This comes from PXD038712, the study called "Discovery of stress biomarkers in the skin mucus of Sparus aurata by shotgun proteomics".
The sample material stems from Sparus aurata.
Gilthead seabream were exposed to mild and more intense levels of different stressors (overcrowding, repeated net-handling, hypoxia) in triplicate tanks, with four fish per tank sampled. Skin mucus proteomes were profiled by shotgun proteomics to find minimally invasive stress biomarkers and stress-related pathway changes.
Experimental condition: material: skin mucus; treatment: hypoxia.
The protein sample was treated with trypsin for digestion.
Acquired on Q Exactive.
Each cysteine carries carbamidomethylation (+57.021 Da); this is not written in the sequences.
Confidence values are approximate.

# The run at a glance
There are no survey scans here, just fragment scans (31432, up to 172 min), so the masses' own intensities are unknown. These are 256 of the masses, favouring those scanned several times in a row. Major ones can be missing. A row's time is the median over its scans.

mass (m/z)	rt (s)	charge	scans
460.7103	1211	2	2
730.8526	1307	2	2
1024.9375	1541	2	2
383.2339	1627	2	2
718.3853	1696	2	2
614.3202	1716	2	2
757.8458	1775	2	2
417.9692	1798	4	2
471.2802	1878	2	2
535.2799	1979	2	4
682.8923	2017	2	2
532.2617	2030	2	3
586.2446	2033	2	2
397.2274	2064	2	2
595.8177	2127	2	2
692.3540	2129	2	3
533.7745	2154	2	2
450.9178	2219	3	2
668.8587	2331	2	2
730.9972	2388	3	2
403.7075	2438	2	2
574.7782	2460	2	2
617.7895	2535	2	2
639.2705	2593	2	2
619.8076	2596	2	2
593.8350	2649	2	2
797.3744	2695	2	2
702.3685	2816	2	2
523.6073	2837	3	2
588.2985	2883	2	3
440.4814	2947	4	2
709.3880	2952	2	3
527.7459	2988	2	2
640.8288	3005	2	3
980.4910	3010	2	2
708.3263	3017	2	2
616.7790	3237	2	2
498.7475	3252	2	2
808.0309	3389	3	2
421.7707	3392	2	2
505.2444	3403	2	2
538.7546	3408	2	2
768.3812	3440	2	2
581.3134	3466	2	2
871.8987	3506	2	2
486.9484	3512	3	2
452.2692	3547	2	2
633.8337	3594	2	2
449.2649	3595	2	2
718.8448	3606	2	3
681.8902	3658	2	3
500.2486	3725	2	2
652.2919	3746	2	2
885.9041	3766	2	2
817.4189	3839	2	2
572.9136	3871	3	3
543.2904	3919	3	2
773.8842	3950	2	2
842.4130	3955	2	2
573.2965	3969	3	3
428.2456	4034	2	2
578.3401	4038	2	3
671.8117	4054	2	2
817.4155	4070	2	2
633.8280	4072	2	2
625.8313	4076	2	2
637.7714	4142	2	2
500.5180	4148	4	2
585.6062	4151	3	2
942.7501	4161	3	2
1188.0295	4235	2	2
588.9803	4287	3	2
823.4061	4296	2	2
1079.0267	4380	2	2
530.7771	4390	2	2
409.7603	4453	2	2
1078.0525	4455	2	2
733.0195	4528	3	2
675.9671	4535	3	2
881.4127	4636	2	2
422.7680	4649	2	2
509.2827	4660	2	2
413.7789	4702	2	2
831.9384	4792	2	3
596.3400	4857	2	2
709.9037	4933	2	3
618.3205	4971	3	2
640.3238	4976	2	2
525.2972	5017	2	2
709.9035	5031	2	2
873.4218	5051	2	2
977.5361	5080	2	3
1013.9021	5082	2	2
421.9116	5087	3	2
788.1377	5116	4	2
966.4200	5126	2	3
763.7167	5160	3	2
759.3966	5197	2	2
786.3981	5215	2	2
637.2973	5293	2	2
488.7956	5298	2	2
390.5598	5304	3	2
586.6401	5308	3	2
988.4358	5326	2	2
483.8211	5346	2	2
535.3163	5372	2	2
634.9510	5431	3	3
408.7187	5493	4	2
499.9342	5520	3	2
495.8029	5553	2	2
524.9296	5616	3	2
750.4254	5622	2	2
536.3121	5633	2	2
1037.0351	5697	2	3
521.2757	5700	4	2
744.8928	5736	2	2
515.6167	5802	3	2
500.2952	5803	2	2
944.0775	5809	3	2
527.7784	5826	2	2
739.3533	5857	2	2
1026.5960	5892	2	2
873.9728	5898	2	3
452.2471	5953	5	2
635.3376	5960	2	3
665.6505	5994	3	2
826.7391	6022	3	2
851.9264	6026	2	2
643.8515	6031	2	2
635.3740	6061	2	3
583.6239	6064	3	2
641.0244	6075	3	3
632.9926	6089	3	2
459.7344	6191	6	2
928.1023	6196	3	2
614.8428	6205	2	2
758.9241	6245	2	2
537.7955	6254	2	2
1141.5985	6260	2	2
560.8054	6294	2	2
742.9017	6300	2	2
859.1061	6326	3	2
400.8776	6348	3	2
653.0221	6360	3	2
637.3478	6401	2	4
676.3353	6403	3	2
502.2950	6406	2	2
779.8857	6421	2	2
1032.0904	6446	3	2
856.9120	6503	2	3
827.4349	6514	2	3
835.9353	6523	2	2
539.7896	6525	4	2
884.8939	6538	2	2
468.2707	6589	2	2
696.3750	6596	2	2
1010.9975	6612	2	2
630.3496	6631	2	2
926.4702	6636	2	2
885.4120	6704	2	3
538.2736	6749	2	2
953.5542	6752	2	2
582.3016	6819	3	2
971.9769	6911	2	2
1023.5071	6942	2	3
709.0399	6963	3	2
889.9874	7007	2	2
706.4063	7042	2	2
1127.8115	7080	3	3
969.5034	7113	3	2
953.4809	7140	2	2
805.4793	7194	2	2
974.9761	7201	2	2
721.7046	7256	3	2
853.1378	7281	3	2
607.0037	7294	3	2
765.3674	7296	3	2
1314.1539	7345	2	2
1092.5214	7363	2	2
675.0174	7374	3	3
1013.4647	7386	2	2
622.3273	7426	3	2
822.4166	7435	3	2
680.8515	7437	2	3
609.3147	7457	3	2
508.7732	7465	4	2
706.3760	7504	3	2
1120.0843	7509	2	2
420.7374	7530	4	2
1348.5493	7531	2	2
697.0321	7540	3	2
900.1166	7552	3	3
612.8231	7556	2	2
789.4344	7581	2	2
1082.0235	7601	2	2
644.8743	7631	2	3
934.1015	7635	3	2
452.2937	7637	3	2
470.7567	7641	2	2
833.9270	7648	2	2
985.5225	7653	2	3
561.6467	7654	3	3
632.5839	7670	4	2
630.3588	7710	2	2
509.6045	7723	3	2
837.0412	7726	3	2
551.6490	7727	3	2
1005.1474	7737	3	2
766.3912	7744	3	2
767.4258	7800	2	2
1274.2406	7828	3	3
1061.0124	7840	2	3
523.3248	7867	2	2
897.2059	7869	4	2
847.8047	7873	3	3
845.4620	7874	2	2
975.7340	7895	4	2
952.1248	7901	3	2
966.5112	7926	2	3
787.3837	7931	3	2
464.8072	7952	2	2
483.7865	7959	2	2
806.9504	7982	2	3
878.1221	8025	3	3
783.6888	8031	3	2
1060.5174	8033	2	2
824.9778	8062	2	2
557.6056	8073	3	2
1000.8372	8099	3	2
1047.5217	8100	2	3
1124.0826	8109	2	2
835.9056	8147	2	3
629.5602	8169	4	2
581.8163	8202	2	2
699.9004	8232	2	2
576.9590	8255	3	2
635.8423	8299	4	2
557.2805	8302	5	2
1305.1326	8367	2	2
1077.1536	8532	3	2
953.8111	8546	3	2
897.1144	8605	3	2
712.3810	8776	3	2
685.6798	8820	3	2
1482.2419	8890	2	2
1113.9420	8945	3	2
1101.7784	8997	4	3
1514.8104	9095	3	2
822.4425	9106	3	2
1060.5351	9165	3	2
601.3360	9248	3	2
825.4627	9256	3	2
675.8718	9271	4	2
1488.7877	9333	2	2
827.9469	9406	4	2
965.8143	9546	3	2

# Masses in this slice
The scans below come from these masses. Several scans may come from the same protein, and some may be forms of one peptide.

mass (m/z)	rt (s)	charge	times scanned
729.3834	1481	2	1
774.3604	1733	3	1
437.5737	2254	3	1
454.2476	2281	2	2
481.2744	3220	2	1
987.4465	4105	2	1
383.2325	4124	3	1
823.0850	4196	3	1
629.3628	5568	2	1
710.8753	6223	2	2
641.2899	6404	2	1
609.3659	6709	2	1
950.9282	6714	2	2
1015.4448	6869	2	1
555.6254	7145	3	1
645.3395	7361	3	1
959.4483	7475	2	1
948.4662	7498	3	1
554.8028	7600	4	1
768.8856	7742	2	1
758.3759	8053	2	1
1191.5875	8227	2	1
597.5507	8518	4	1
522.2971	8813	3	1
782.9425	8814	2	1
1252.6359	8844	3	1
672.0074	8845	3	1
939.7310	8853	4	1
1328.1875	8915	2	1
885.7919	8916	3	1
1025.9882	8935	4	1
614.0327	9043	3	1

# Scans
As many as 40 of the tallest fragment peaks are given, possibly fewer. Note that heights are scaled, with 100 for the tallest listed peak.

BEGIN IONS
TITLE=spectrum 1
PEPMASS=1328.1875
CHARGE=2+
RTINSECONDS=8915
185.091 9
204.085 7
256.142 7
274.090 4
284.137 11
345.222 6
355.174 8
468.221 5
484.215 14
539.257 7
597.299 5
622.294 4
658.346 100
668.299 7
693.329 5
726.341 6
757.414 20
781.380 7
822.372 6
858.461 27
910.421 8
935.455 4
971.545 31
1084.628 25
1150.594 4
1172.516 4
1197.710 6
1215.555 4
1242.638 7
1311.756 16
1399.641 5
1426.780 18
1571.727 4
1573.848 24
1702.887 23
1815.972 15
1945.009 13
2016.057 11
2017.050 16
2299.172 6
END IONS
Potential peptides:
1) TAPSPWAELEFDNIILTVPSEAVR 99%
Identified fragments:
  185.091 int. PS
  256.142 int. PW-CO
  284.137 int. PW
  345.222 y3
  355.174 int. PWA
  468.221 int. PSPW
  484.215 int. PWAE
  539.257 int. PSPWA
  597.299 int. PWAEL
  622.294 b6-H2O
  658.346 y6
  668.299 int. PSPWAE
  693.329 b7-H2O
  726.341 int. PWAELE
  757.414 y7
  822.372 b8-H2O
  858.461 y8
  935.455 b9-H2O
  971.545 y9
  1084.628 y10
  1197.710 y11
  1311.756 y12
  1426.780 y13
  1571.727 b14
  1573.848 y14
  1702.887 y15
  1815.972 y16
  1945.009 y17
  2016.057 y18
  2017.050 y18 M+1
  2299.172 y20

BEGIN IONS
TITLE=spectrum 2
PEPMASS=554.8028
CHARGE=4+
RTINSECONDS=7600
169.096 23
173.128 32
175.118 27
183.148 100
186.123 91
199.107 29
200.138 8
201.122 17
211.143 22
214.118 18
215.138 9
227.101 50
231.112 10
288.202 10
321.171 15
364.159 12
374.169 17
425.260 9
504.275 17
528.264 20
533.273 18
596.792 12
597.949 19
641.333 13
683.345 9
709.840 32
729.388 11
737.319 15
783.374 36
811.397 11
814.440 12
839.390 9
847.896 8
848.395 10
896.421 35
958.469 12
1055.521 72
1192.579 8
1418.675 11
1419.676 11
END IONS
Potential peptides:
1) LREQSLSHNILNGLHEISR 90%
Identified fragments:
  175.118 y1
  321.171 y5 2+
  504.275 y4
  533.273 b9 2+
  641.333 y5
  814.440 b7
Apparently also in the isolation window: NVPIPEFPEHPFQEEHLR, 4+, precursor 554.53. Ions: b2 214.118, y2 288.202, y3 425.260, y5 683.345, y6 811.397, y7 958.469, y8 1055.521, y9 1192.579, y11 1418.675

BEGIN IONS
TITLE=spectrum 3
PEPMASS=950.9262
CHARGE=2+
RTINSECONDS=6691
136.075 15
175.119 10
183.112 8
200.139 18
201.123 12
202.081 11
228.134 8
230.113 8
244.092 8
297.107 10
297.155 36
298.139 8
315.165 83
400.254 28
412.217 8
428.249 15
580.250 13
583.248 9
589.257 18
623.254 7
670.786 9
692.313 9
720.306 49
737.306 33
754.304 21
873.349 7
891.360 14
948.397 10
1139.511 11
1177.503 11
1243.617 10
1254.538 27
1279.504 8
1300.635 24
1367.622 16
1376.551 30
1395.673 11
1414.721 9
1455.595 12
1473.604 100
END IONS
Potential peptides:
1) LSNLPPWSDHPMTQYD 98%
Identified fragments:
  136.075 immonium Y
  183.112 b2-H2O
  200.139 int. NL-CO
  201.123 b2
  202.081 int. SN
  228.134 int. NL
  230.113 int. TQ
  297.107 y2
  297.155 b3-H2O
  298.139 b3-NH3
  315.165 b3
  400.254 a4
  412.217 int. SNLP
  428.249 b4
  583.248 int. PPWSD
  623.254 int. PWSDH
  720.306 int. PPWSDH
  737.306 y12 2+
  754.304 y6
  873.349 y7-H2O
  891.360 y7
  1279.504 y10
  1376.551 y11
  1455.595 y12-H2O
  1473.604 y12

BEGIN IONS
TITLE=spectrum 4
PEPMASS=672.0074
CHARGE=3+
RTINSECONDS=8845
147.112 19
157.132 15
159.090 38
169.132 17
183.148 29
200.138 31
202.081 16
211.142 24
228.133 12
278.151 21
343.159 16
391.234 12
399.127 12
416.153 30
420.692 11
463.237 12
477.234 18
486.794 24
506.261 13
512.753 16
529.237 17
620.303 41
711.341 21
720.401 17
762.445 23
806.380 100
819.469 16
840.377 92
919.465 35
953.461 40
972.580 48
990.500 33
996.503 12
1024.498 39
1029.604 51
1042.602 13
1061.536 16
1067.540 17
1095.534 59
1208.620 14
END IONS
Potential peptides:
1) NLDRPDELAALWNDIMK 99%
Identified fragments:
  147.112 y1
  159.090 immonium W
  200.138 a2
  228.133 b2
  278.151 y2
  343.159 b3
  391.234 y3
  416.153 int. WND
  420.692 b7 2+
  477.234 b8 2+
  506.261 y4
  512.753 b9 2+
  529.237 int. LWND
  620.303 y5
  711.341 b6
  806.380 y6
  840.377 b7
  919.465 y7
  953.461 b8
  990.500 y8
  996.503 a9
  1024.498 b9
  1061.536 y9
  1067.540 a10
  1095.534 b10
  1208.620 b11

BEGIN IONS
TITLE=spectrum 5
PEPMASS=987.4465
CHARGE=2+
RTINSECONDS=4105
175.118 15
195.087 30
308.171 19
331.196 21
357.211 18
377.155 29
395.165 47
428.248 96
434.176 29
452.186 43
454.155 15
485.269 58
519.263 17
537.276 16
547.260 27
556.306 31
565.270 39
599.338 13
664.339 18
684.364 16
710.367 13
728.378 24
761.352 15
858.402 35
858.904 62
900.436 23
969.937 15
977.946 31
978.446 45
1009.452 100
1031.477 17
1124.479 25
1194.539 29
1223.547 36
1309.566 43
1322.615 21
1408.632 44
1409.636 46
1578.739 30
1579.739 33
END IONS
Potential peptides:
1) QDGTSYVVDPTYTEENR 90%
Identified fragments:
  175.118 y1
  1009.452 y8
  1124.479 y9
  1223.547 y10
  1322.615 y11
Apparently also in the isolation window: EQHGIVDYMSEQAGPPSK, 2+, precursor 986.96. Ions: y3 331.196, b3 395.165, y4 428.248, b4 452.186, y5 485.269, y6 556.306, b5 565.270, b6 664.339, y7 684.364, y9 900.436, y10 1031.477, y11 1194.539, y12 1309.566, y13 1408.632, y15 1578.739

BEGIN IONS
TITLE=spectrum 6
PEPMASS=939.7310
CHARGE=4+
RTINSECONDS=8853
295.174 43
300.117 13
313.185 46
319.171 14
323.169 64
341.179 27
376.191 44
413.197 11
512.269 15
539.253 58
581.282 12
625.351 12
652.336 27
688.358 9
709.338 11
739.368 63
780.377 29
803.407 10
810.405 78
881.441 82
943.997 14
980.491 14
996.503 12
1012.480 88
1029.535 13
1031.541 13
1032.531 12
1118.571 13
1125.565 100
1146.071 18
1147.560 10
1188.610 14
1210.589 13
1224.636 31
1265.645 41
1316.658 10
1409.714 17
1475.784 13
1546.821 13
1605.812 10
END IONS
Potential peptides:
1) GPSVPSDLVLIGDHAFPLAMNSQGQVLMAASLYGSGR 90%
Identified fragments:
  300.117 int. PSD
  313.185 a4
  319.171 y3
  323.169 b4-H2O
  341.179 b4
  376.191 y4
  413.197 int. PSDL
  512.269 int. PSDLV
  539.253 y5
  625.351 int. PSDLVL
  652.336 y6
  739.368 y7
  803.407 b16 2+
  810.405 y8
  881.441 y9
  943.997 b19 2+
  1012.480 y10
  1125.565 y11
  1224.636 y12
  1409.714 y14
  1605.812 b16

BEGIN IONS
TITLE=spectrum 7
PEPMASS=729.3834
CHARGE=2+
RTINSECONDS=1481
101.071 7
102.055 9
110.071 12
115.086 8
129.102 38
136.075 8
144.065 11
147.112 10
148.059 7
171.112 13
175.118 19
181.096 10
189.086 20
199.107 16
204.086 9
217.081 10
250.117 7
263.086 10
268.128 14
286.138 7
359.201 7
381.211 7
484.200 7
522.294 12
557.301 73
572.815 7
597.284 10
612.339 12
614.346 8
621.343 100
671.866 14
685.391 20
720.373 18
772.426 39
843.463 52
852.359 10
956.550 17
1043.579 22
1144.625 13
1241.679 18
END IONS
Potential peptides:
1) DTPTSLASKPTPSR 99%
Identified fragments:
  171.112 int. TP-CO
  175.118 y1
  181.096 int. TP-H2O
  189.086 a2
  199.107 int. TP
  217.081 b2
  286.138 a3
  359.201 y3
  484.200 b5-H2O
  522.294 y10 2+
  557.301 y5
  572.815 y11 2+
  597.284 b6-H2O
  612.339 y12-H2O 2+
  621.343 y12 2+
  671.866 y13 2+
  685.391 y6
  720.373 parent-H2O 2+
  772.426 y7
  843.463 y8
  956.550 y9
  1043.579 y10
  1144.625 y11
  1241.679 y12

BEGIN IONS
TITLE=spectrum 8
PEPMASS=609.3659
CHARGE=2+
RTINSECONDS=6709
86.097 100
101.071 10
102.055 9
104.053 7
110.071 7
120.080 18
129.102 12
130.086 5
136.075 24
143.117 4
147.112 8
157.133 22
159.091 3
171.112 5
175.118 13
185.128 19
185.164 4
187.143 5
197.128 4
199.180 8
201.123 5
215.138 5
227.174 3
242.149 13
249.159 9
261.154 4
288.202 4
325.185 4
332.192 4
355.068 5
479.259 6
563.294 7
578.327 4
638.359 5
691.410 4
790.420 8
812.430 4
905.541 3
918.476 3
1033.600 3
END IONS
Potential peptides:
1) LAGATLLVFANK 99%
Identified fragments:
  86.097 immonium L/I
  120.080 immonium F
  129.102 y1-H2O
  130.086 y1-NH3
  147.112 y1
  157.133 a2
  185.128 b2
  187.143 int. TL-CO
  197.128 int. TL-H2O
  199.180 int. LL-CO
  215.138 int. TL
  227.174 int. LL
  242.149 b3
  261.154 y2
  332.192 y3
  479.259 y4
  578.327 y5
  691.410 y6
  905.541 y8
  1033.600 y10

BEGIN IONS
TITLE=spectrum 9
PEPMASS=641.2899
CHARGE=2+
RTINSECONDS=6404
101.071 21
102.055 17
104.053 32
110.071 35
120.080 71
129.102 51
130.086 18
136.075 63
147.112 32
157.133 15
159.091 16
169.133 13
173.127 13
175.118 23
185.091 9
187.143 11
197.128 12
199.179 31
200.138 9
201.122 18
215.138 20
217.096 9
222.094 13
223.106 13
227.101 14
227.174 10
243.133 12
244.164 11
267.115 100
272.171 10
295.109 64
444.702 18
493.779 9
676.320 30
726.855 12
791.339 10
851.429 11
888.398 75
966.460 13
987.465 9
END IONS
Potential peptides:
1) MYVPDSMWPR 99%
Identified fragments:
  104.053 immonium M
  136.075 immonium Y
  159.091 immonium W
  169.133 int. VP-CO
  175.118 y1
  197.128 int. VP
  267.115 a2
  272.171 y2
  295.109 b2
  444.702 y7 2+
  676.320 y5
  791.339 y6
  888.398 y7
  987.465 y8

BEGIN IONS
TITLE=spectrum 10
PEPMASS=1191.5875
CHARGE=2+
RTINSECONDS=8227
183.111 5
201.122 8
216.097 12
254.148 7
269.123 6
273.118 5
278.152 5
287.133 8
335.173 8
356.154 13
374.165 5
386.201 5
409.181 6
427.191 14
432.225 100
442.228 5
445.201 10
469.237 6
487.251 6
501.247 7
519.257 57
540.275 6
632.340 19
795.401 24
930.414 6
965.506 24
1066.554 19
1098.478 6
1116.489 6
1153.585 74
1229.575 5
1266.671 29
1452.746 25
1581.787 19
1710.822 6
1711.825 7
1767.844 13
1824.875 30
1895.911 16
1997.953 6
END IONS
Potential peptides:
1) ISANTAGGEEWISTGLYLSPGMK 99%
Identified fragments:
  183.111 b2-H2O
  201.122 b2
  216.097 int. NT
  254.148 b3-H2O
  269.123 int. ANT-H2O
  273.118 int. SAN
  278.152 y2
  287.133 int. ANT
  335.173 y3
  374.165 int. SANT
  386.201 b4
  432.225 y4
  469.237 b5-H2O
  487.251 b5
  501.247 y5-H2O
  519.257 y5
  540.275 b6-H2O
  632.340 y6
  795.401 y7
  930.414 b10
  965.506 y9
  1066.554 y10
  1098.478 b11-H2O
  1116.489 b11
  1153.585 y11
  1229.575 b12
  1266.671 y12
  1452.746 y13
  1581.787 y14
  1710.822 y15
  1711.825 y15 M+1
  1767.844 y16
  1824.875 y17
  1895.911 y18

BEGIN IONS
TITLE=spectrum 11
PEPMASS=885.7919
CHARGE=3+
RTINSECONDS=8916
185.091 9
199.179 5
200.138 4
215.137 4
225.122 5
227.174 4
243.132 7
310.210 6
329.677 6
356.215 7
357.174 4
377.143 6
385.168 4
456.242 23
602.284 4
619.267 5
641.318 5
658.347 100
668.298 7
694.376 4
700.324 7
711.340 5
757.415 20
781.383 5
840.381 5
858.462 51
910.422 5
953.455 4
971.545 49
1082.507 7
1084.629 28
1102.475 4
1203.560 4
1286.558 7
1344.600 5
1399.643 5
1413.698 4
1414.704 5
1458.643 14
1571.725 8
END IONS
Same neutral mass as scan 1, in a different charge state and at about the same time. Recurring here: scan 1's b14, y6, y7, y8, y9 and y10.
Potential peptides:
1) TAPSPWAELEFDNIILTVPSEAVR 99%
Identified fragments:
  185.091 int. PS
  199.179 int. II-CO
  215.137 int. LT
  225.122 int. EL-H2O
  227.174 int. II
  243.132 int. EL
  329.677 y6 2+
  357.174 b4
  377.143 int. FDN
  385.168 int. PSEA
  456.242 int. DNII
  641.318 y6-NH3
  658.347 y6
  668.298 int. PSPWAE
  711.340 b7
  757.415 y7
  840.381 b8
  858.462 y8
  971.545 y9
  1082.507 b10
  1084.629 y10
  1344.600 b12
  1458.643 b13
  1571.725 b14

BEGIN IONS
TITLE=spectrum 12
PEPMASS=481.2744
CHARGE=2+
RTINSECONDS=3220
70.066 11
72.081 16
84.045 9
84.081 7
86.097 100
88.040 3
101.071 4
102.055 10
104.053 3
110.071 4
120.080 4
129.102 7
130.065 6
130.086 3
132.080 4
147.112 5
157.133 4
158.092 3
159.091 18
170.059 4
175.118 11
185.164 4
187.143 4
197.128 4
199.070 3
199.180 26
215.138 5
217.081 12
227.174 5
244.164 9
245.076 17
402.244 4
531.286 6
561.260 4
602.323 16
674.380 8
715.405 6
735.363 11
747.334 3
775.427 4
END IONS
Potential peptides:
1) LITFENPK 85%
2) another sequence or form 15%
Identified fragments:
  70.066 immonium P
  84.045 immonium E-H2O
  84.081 immonium K-NH3
  86.097 immonium L/I
  102.055 immonium E
  120.080 immonium F
  129.102 y1-H2O
  130.086 y1-NH3
  147.112 y1
  187.143 int. IT-CO
  197.128 int. IT-H2O
  199.180 a2
  215.138 int. IT
  227.174 b2
  244.164 y2
  735.363 y6

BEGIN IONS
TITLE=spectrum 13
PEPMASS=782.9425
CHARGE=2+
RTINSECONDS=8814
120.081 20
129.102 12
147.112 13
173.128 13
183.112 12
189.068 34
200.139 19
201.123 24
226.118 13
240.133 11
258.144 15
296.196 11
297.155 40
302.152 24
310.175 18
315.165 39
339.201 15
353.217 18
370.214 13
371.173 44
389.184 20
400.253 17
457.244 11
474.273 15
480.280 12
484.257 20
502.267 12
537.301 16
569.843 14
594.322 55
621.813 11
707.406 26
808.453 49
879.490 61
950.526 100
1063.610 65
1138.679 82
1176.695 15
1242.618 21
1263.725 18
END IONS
Potential peptides:
1) MGLSLLAATIGGGLYK 99%
Identified fragments:
  129.102 y1-H2O
  147.112 y1
  173.128 int. LS-CO
  183.112 int. LS-H2O
  189.068 b2
  201.123 int. LS
  240.133 int. GLS-H2O
  258.144 int. GLS
  302.152 b3
  310.175 y2
  371.173 b4-H2O
  389.184 b4
  474.273 a5
  480.280 y4
  484.257 b5-H2O
  502.267 b5
  537.301 y5
  594.322 y6
  707.406 y7
  808.453 y8
  879.490 y9
  950.526 y10
  1063.610 y11
  1176.695 y12
  1263.725 y13

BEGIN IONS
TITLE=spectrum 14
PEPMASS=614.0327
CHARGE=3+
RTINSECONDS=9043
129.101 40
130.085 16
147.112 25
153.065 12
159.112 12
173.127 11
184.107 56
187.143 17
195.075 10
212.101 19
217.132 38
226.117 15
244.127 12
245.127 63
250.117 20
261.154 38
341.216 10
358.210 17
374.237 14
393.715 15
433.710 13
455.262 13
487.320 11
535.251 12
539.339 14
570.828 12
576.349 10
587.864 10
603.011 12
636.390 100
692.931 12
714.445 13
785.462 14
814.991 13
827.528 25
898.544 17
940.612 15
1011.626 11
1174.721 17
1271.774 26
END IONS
Potential peptides:
1) NPPFLPPHLLQVLLNK 99%
Identified fragments:
  129.101 y1-H2O
  130.085 y1-NH3
  147.112 y1
  184.107 a2
  195.075 b2-NH3
  212.101 b2
  217.132 int. PF-CO
  244.127 y2-NH3
  245.127 int. PF
  261.154 y2
  341.216 int. LQV
  358.210 int. PFL
  374.237 y3
  455.262 int. PPFL
  487.320 y4
  539.339 y9 2+
  587.864 y10 2+
  636.390 y11 2+
  692.931 y12 2+
  714.445 y6
  814.991 y14 2+
  827.528 y7
  940.612 y8
  1174.721 y10
  1271.774 y11

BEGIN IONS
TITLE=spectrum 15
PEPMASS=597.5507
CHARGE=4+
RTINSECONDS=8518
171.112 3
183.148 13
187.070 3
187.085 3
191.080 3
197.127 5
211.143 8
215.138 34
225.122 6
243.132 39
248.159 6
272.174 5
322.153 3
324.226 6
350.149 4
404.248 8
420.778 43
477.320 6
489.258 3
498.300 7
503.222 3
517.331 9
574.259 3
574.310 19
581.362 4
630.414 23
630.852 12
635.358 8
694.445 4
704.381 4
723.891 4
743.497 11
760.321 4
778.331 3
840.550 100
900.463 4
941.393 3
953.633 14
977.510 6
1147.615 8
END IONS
Potential peptides:
1) TGFGSAAGEYWLGLDNIHHLTK 90%
Identified fragments:
  248.159 y2
  489.258 y8 2+
  498.300 y4
  503.222 b6-H2O
  574.259 b7-H2O
  574.310 y10 2+
  630.852 y11 2+
  635.358 y5
  723.891 y12 2+
  760.321 b9-H2O
  778.331 b9
  941.393 b10
  977.510 y8
  1147.615 y10

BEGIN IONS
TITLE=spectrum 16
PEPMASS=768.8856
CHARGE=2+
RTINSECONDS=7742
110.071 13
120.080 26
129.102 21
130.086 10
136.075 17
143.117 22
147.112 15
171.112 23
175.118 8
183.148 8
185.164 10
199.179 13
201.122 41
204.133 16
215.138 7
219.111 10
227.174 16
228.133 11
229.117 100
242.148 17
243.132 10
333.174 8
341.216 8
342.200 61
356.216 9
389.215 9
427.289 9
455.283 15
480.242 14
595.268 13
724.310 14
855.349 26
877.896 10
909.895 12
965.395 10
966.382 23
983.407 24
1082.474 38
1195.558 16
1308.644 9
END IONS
Potential peptides:
1) VELLVQMEDFEGK 99%
Identified fragments:
  120.080 immonium F
  129.102 y1-H2O
  130.086 y1-NH3
  147.112 y1
  199.179 int. LL-CO
  201.122 a2
  204.133 y2
  215.138 int. EL-CO
  227.174 int. LL
  228.133 int. VQ
  229.117 b2
  243.132 int. EL
  333.174 y3
  341.216 int. LVQ
  342.200 b3
  356.216 int. ELL
  427.289 a4
  455.283 b4
  480.242 y4
  595.268 y5
  724.310 y6
  855.349 y7
  965.395 y8-H2O
  966.382 y8-NH3
  983.407 y8
  1082.474 y9
  1195.558 y10
  1308.644 y11

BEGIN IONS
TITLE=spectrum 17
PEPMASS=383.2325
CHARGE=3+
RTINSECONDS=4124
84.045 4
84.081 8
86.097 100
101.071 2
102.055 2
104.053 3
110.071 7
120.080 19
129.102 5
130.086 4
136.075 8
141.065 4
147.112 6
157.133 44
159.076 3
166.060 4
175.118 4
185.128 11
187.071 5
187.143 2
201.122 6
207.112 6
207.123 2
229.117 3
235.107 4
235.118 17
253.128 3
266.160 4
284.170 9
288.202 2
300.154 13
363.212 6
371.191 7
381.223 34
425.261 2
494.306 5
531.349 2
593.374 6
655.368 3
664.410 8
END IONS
Potential peptides:
1) AIADLAVIPHK 98%
Identified fragments:
  84.081 immonium K-NH3
  86.097 immonium L/I
  110.071 immonium H
  129.102 y1-H2O
  130.086 y1-NH3
  147.112 y1
  157.133 a2
  159.076 int. AD-CO
  185.128 b2
  187.071 int. AD
  201.122 int. DL-CO
  207.123 int. PH-CO
  229.117 int. DL
  235.118 int. PH
  266.160 y2-H2O
  284.170 y2
  300.154 int. IAD
  363.212 y3-H2O
  371.191 b4
  381.223 y3
  494.306 y4
  593.374 y5
  664.410 y6

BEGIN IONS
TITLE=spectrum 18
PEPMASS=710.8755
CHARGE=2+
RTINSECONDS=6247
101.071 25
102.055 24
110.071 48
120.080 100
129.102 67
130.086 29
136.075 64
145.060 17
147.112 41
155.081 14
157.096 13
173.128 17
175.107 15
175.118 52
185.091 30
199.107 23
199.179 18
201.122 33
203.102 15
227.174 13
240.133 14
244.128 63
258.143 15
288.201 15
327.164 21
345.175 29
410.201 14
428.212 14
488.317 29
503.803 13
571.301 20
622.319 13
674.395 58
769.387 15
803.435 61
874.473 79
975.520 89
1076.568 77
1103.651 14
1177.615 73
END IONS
Potential peptides:
1) SGVTTTAEWSLLR 99%
Identified fragments:
  102.055 immonium E
  129.102 int. GV-CO
  145.060 b2
  157.096 int. GV
  173.128 int. VT-CO
  175.107 int. TT-CO
  175.118 y1
  185.091 int. TT-H2O
  199.179 int. LL-CO
  201.122 int. VT
  203.102 int. TT
  227.174 int. LL
  240.133 int. GVT-H2O
  244.128 b3
  258.143 int. GVT
  288.201 y2
  327.164 b4-H2O
  345.175 b4
  428.212 b5-H2O
  488.317 y4
  674.395 y5
  803.435 y6
  874.473 y7
  975.520 y8
  1076.568 y9
  1177.615 y10

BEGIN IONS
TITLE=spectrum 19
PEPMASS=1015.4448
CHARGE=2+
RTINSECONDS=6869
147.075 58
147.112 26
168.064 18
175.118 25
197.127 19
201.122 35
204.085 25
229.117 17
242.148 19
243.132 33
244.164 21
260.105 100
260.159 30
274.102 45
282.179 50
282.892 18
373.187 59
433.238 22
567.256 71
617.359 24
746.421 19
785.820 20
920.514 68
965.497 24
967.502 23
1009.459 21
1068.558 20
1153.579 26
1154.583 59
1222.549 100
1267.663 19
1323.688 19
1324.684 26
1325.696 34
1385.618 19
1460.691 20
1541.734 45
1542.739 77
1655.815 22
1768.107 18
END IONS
Potential peptides:
1) TGDIEEYPGLDCLPCYK 90%
Identified fragments:
  147.112 y1
  274.102 b3
  567.256 y4
  1222.549 y10
  1385.618 y11

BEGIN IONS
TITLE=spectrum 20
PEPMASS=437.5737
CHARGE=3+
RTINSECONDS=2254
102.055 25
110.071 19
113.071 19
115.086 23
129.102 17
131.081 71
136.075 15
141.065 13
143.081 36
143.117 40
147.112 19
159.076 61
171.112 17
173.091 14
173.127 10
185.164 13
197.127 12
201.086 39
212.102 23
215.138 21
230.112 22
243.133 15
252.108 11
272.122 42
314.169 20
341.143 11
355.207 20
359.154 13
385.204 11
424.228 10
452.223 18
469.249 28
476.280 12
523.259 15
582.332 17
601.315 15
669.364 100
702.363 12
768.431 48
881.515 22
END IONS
Potential peptides:
1) ASAAELVSINHAK 99%
Identified fragments:
  102.055 immonium E
  110.071 immonium H
  115.086 int. AA-CO
  129.102 y1-H2O
  131.081 a2
  141.065 b2-H2O
  143.081 int. AA
  147.112 y1
  159.076 b2
  173.091 int. AE-CO
  201.086 int. AE
  212.102 b3-H2O
  215.138 int. EL-CO
  230.112 b3
  243.133 int. EL
  252.108 int. NH
  272.122 int. AAE
  314.169 int. AEL
  355.207 y3
  359.154 int. SAAE
  385.204 int. AAEL
  452.223 y4-NH3
  469.249 y4
  582.332 y5
  669.364 y6
  768.431 y7
  881.515 y8

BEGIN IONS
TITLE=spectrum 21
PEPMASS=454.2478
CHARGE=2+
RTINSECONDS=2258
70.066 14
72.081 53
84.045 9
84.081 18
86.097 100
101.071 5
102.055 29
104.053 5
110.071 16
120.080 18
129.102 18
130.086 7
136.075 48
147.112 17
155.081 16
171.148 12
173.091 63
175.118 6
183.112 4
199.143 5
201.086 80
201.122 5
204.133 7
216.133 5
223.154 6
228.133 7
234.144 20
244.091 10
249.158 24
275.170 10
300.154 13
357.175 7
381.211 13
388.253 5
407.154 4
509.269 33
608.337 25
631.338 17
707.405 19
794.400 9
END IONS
Potential peptides:
1) AEVVGAFSK 99%
Identified fragments:
  72.081 immonium V
  84.045 immonium E-H2O
  84.081 immonium K-NH3
  102.055 immonium E
  120.080 immonium F
  129.102 y1-H2O
  130.086 y1-NH3
  147.112 y1
  171.148 int. VV-CO
  173.091 a2
  199.143 int. VV
  201.086 b2
  216.133 y2-H2O
  228.133 int. VGA
  234.144 y2
  300.154 b3
  381.211 y3
  509.269 y5
  608.337 y6
  707.405 y7

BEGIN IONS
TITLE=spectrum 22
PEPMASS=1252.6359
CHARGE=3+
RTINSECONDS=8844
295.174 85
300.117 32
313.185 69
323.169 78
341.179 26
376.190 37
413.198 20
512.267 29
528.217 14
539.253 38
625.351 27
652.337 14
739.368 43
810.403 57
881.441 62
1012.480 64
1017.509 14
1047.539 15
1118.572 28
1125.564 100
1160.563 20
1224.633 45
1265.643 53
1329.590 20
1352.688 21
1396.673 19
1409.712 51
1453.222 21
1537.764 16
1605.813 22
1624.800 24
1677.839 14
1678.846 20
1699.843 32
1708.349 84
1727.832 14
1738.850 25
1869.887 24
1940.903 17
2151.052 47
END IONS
Same neutral mass as scan 6, in a different charge state and at about the same time. Shared peaks include scan 6's y6, y7, y8, y9, y10, y11, y12 and y14.
Potential peptides:
1) GPSVPSDLVLIGDHAFPLAMNSQGQVLMAASLYGSGR 99%
Identified fragments:
  300.117 int. PSD
  313.185 a4
  323.169 b4-H2O
  341.179 b4
  376.190 y4
  413.198 int. PSDL
  512.267 int. PSDLV
  539.253 y5
  625.351 int. PSDLVL
  652.337 y6
  739.368 y7
  810.403 y8
  881.441 y9
  1012.480 y10
  1125.564 y11
  1224.633 y12
  1352.688 y13
  1409.712 y14
  1537.764 y15
  1605.813 b16
  1624.800 y16
  1699.843 y33-NH3 2+
  1708.349 y33 2+
  1738.850 y17
  1869.887 y18
  1940.903 y19
  2151.052 y21

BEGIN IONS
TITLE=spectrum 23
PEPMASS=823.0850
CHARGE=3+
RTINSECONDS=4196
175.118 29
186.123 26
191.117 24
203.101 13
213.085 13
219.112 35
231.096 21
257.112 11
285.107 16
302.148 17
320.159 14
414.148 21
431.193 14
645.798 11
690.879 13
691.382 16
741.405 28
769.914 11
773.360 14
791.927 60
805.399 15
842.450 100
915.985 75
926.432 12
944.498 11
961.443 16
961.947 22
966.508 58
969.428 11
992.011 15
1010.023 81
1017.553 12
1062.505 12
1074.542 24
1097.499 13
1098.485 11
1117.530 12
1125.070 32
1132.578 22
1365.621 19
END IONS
Potential peptides:
1) FATESTFTTTTTSVTPRPTPAPR 90%
Identified fragments:
  175.118 y1
  191.117 a2
  203.101 int. TT
  213.085 int. TE-H2O
  219.112 b2
  231.096 int. TE
  302.148 b3-H2O
  320.159 b3
  431.193 b4-H2O
  690.879 y13 2+
  691.382 y13 2+ M+1
  741.405 y14 2+
  791.927 y15 2+
  842.450 y16 2+
  915.985 y17 2+
  966.508 y18 2+
  1010.023 y19 2+
  1074.542 y20 2+
  1125.070 y21 2+

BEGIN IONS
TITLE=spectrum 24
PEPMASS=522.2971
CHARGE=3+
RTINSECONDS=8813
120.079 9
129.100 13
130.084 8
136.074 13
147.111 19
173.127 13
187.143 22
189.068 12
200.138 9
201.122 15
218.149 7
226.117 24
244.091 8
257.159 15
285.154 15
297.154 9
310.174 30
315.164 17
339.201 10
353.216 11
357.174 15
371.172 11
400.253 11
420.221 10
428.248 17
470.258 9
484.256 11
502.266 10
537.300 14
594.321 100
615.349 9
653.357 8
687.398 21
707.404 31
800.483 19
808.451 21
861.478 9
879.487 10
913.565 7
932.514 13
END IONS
The same neutral mass as scan 13, in a different charge state and at about the same time. Shared peaks include that scan's b5, y1, y2, y5, y6, y7, y8 and y9.
Potential peptides:
1) MGLSLLAATIGGGLYK 99%
Identified fragments:
  129.100 y1-H2O
  130.084 y1-NH3
  136.074 immonium Y
  147.111 y1
  189.068 b2
  285.154 int. IGGG
  310.174 y2
  371.172 b4-H2O
  484.256 b5-H2O
  502.266 b5
  537.300 y5
  594.321 y6
  615.349 b6
  707.404 y7
  808.451 y8
  861.478 y9-H2O
  879.487 y9
  932.514 y10-H2O
Apparently also in the isolation window: VTNIPQILDQLLAK, 3+, precursor 522.65. Ions: b2 201.122, y2 218.149, b3 315.164, b4 428.248, b6 653.357, y6 687.398, y7 800.483, y8 913.565

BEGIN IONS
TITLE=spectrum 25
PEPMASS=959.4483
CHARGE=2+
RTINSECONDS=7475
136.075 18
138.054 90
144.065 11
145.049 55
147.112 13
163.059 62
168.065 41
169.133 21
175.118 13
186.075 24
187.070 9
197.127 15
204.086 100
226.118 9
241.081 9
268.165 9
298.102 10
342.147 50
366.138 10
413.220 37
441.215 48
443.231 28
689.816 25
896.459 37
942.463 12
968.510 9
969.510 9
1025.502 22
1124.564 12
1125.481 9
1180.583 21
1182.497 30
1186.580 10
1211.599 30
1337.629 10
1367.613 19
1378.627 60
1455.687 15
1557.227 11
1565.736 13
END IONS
Potential peptides:
1) MGQENFSVEPYFSNLR 90%
Identified fragments:
  136.075 immonium Y
  175.118 y1
  896.459 y7
  1025.502 y8
  1124.564 y9
  1211.599 y10
  1455.687 y12-NH3

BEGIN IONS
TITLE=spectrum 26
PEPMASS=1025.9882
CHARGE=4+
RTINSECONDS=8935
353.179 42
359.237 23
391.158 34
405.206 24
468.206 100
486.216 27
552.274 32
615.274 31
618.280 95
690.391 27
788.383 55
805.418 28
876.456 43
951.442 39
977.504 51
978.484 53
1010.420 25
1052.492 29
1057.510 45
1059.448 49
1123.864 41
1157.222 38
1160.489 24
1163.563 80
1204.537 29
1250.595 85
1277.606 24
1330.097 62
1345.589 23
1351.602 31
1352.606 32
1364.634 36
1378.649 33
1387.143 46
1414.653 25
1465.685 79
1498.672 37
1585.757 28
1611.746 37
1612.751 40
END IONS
Potential peptides:
1) EIQDFVAEGGGLLIGGHAWYWAQTHSGQNPLTDFSGNK 90%
Identified fragments:
  353.179 b3-H2O
  391.158 int. QDF
  405.206 y4
  468.206 b4-H2O
  486.216 b4
  552.274 y5
  615.274 b5-H2O
  978.484 y9
  1057.510 b20 2+
  1123.864 y32 3+
  1204.537 y21 2+
  1277.606 y12
  1330.097 y24 2+
  1364.634 y13
Apparently also in the isolation window: CPHALDFSTSNELHMDYVMAAANLYAQTYGLPGSSDR, 4+, precursor 1026.46. Ions: y6 618.280, y8 788.383, y9 951.442, y10 1052.492, y13 1414.653

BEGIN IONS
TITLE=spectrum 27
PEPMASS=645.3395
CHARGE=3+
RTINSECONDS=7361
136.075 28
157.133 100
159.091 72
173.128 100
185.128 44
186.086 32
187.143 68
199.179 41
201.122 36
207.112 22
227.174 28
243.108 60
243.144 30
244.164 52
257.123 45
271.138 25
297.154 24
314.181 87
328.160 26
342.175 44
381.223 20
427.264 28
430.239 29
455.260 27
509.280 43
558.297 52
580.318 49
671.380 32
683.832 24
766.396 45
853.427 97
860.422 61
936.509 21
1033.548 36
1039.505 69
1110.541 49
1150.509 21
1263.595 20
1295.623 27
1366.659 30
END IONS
Potential peptides:
1) AGGGVLIAGQAWSWAGAHPK 99%
Identified fragments:
  157.133 int. IA-CO
  159.091 immonium W
  185.128 int. IA
  186.086 b3
  199.179 int. LI-CO
  227.174 int. LI
  243.108 b4
  244.164 y2
  257.123 int. AGQ
  271.138 int. GGGV
  314.181 a5
  328.160 int. AGQA
  342.175 b5
  381.223 y3
  427.264 a6
  455.260 b6
  509.280 y5
  580.318 y6
  683.832 y13 2+
  766.396 y7
  853.427 y8
  1039.505 y9
  1110.541 y10
  1295.623 y12
  1366.659 y13

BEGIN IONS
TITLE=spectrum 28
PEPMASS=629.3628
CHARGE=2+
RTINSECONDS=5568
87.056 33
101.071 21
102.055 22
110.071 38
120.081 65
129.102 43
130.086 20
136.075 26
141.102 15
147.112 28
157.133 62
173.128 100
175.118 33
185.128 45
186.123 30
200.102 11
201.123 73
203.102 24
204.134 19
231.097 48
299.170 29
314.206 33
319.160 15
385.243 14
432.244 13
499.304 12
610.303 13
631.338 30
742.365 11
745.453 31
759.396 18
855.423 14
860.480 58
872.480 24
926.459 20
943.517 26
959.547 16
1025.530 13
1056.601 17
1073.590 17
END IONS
Potential peptides:
1) ALNVDSSGILLR 90%
Identified fragments:
  87.056 immonium N
  157.133 a2
  175.118 y1
  185.128 b2
  299.170 b3
  745.453 y7
  860.480 y8
  959.547 y9
  1073.590 y10

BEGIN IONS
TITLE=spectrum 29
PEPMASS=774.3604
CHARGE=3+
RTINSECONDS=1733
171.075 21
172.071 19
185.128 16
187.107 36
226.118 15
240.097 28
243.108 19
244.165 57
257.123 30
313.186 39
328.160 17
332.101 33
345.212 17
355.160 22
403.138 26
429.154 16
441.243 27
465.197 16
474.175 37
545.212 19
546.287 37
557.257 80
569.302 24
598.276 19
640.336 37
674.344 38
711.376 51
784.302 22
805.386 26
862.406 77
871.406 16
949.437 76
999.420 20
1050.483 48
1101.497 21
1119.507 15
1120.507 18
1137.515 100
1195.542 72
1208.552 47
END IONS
Potential peptides:
1) LAQQQAACGNAASTSGMQSNTPK 99%
Identified fragments:
  172.071 int. GN
  185.128 b2
  243.108 int. GNA
  244.165 y2
  257.123 int. QQ
  313.186 b3
  328.160 int. AQQ
  332.101 int. CGN
  345.212 y3
  403.138 int. ACGN
  441.243 b4
  546.287 y5
  569.302 b5
  640.336 b6
  674.344 y6
  711.376 b7
  805.386 y7
  862.406 y8
  871.406 b8
  949.437 y9
  1050.483 y10
  1119.507 y11-H2O
  1120.507 y11-H2O M+1
  1137.515 y11
  1208.552 y12

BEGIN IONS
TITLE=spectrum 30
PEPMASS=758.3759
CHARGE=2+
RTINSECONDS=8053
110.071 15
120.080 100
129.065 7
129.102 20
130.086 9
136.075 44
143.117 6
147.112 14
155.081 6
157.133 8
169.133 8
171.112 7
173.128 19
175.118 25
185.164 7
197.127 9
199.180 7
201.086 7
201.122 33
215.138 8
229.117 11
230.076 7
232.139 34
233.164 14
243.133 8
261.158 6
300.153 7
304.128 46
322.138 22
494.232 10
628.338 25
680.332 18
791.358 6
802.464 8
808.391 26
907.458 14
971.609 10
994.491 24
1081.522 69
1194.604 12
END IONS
Potential peptides:
1) SSFISSVQSVFDGR 99%
Identified fragments:
  120.080 immonium F
  173.128 int. IS-CO
  175.118 y1
  201.122 int. IS
  232.139 y2
  233.164 int. FI-CO
  261.158 int. FI
  304.128 b3-H2O
  322.138 b3
  494.232 y4
  680.332 y6
  791.358 y7-NH3
  808.391 y7
  907.458 y8
  994.491 y9
  1081.522 y10
  1194.604 y11

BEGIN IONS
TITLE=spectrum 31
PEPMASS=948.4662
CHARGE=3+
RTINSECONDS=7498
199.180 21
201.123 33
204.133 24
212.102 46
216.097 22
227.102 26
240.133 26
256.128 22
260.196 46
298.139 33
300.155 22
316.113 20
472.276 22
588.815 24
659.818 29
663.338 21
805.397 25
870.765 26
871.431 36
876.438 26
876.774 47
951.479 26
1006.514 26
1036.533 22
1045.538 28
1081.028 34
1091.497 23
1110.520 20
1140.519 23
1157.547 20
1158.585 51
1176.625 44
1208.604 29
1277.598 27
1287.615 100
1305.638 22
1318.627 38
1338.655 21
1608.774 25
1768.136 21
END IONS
Potential peptides:
1) TDPNTNEGILMLEKPVDFENNPDIK 90%
Identified fragments:
  260.196 y2
  300.155 int. EGI
  472.276 y4
  876.438 y23 3+
  876.774 y23 3+ M+1
  951.479 y16 2+
  1036.533 y18 2+
  1091.497 y9
  1208.604 y21 2+
  1287.615 y11
  1305.638 y23-NH3 2+

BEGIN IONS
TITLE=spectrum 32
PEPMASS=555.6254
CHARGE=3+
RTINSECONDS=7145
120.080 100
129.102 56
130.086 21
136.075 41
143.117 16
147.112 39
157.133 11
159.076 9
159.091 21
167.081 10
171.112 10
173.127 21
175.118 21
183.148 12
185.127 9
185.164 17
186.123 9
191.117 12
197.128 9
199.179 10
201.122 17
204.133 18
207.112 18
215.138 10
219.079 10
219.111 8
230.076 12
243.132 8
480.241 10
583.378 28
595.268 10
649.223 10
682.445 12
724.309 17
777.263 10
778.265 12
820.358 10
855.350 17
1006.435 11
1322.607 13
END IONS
Against scan 16, this peptide measures about 128.10 Da heavier. Recurring here: scan 16's y1, y2, y4, y5, y6 and y7. Moved by the same mass: that scan's b4 to 583.378 (b5 here).
Potential peptides:
1) KVELLVQMEDFEGK 99%
Identified fragments:
  120.080 immonium F
  129.102 y1-H2O
  130.086 y1-NH3
  147.112 y1
  186.123 y2-H2O
  204.133 y2
  480.241 y4
  583.378 b5
  595.268 y5
  682.445 b6
  724.309 y6
  855.350 y7

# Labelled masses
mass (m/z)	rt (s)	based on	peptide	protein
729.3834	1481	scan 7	DTPTSLASKPTPSR	micall2b
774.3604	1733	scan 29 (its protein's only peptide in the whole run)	LAQQQAACGNAASTSGMQSNTPK	TBL1X (rests on one peptide)
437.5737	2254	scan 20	ASAAELVSINHAK	Si:ch211-210b2.2 (A0A671TIB5)
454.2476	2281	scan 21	AEVVGAFSK	Si:ch211-210b2.2 (A0A671TIB5)
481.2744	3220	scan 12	LITFENPK	SEC31B
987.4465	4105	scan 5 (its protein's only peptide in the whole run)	QDGTSYVVDPTYTEENR	EXOSC6 (rests on one peptide)
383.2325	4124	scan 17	AIADLAVIPHK	Si:ch211-210b2.2 (A0A671TIB5)
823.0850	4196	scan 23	FATESTFTTTTTSVTPRPTPAPR	micall2b
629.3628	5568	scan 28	ALNVDSSGILLR	aifm4
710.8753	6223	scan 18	SGVTTTAEWSLLR	Si:ch211-210b2.2 (A0A671TIB5)
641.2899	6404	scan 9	MYVPDSMWPR	ALDH4A1
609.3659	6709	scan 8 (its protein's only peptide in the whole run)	LAGATLLVFANK	ARL2 (rests on one peptide)
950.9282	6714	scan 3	LSNLPPWSDHPMTQYD	Si:ch211-210b2.2 (A0A671TIB5)
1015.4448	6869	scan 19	TGDIEEYPGLDCLPCYK	aifm4
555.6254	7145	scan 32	KVELLVQMEDFEGK	Microfibril-associated glycoprotein 4-like (A0A671WQ34)
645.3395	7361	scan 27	AGGGVLIAGQAWSWAGAHPK	Si:ch211-210b2.2 (A0A671TIB5)
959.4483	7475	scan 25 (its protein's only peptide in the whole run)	MGQENFSVEPYFSNLR	cdadc1 (rests on one peptide)
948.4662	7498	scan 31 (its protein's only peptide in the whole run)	TDPNTNEGILMLEKPVDFENNPDIK	Cadherin domain-containing protein (A0A671UTY0) (rests on one peptide)
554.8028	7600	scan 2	LREQSLSHNILNGLHEISR	SEC31B
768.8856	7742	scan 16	VELLVQMEDFEGK	Microfibril-associated glycoprotein 4-like (A0A671WQ34)
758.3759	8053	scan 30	SSFISSVQSVFDGR	ifi44g
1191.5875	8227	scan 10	ISANTAGGEEWISTGLYLSPGMK	Si:ch211-210b2.2 (A0A671TIB5)
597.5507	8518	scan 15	TGFGSAAGEYWLGLDNIHHLTK	a variant or close relative of Microfibril-associated glycoprotein 4-like (A0A671WQ34)
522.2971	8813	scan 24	MGLSLLAATIGGGLYK	Si:ch211-210b2.2 (A0A671TIB5)
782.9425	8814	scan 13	MGLSLLAATIGGGLYK	Si:ch211-210b2.2 (A0A671TIB5)
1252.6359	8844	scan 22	GPSVPSDLVLIGDHAFPLAMNSQGQVLMAASLYGSGR	Si:ch211-210b2.2 (A0A671TIB5)
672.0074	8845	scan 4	NLDRPDELAALWNDIMK	Si:ch211-210b2.2 (A0A671TIB5)
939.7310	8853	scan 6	GPSVPSDLVLIGDHAFPLAMNSQGQVLMAASLYGSGR	Si:ch211-210b2.2 (A0A671TIB5)
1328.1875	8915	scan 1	TAPSPWAELEFDNIILTVPSEAVR	Si:ch211-210b2.2 (A0A671TIB5)
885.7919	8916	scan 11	TAPSPWAELEFDNIILTVPSEAVR	Si:ch211-210b2.2 (A0A671TIB5)
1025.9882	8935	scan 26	EIQDFVAEGGGLLIGGHAWYWAQTHSGQNPLTDFSGNK	Si:ch211-210b2.2 (A0A671TIB5)
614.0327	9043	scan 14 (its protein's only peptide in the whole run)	NPPFLPPHLLQVLLNK	PRKAB1 (rests on one peptide)

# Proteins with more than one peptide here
- Scans 1, 3, 4, 6, 10, 11, 13, 17, 18, 20, 21, 22, 24, 26 and 27: 12 peptides of Si:ch211-210b2.2 (LOC115569421, A0A671TIB5). These scans cover residues 28-64, 118-126, 153-172, 351-388, 393-408, 539-561, 646-710, 739-751 and 903-918 of its 918 residues.
- Scans 2 and 12: 2 peptides of Protein transport protein Sec31A (SEC31B, A0A671XY19). These scans cover residues 405-412 and 1143-1161 of its 1206 residues.
- Scans 7 and 23: 2 peptides of Mical-like 2b (micall2b, A0A671TH46). These scans cover residues 296-332 of its 786 residues.
- Scans 15, 16 and 32: 3 peptides of Microfibril-associated glycoprotein 4-like (LOC115578174, A0A671WQ34) or of its close relatives.
- Scans 19 and 28: 2 peptides of Apoptosis inducing factor mitochondria associated 4 (aifm4, A0A671XKV5). These scans cover residues 86-102 and 183-194 of its 537 residues.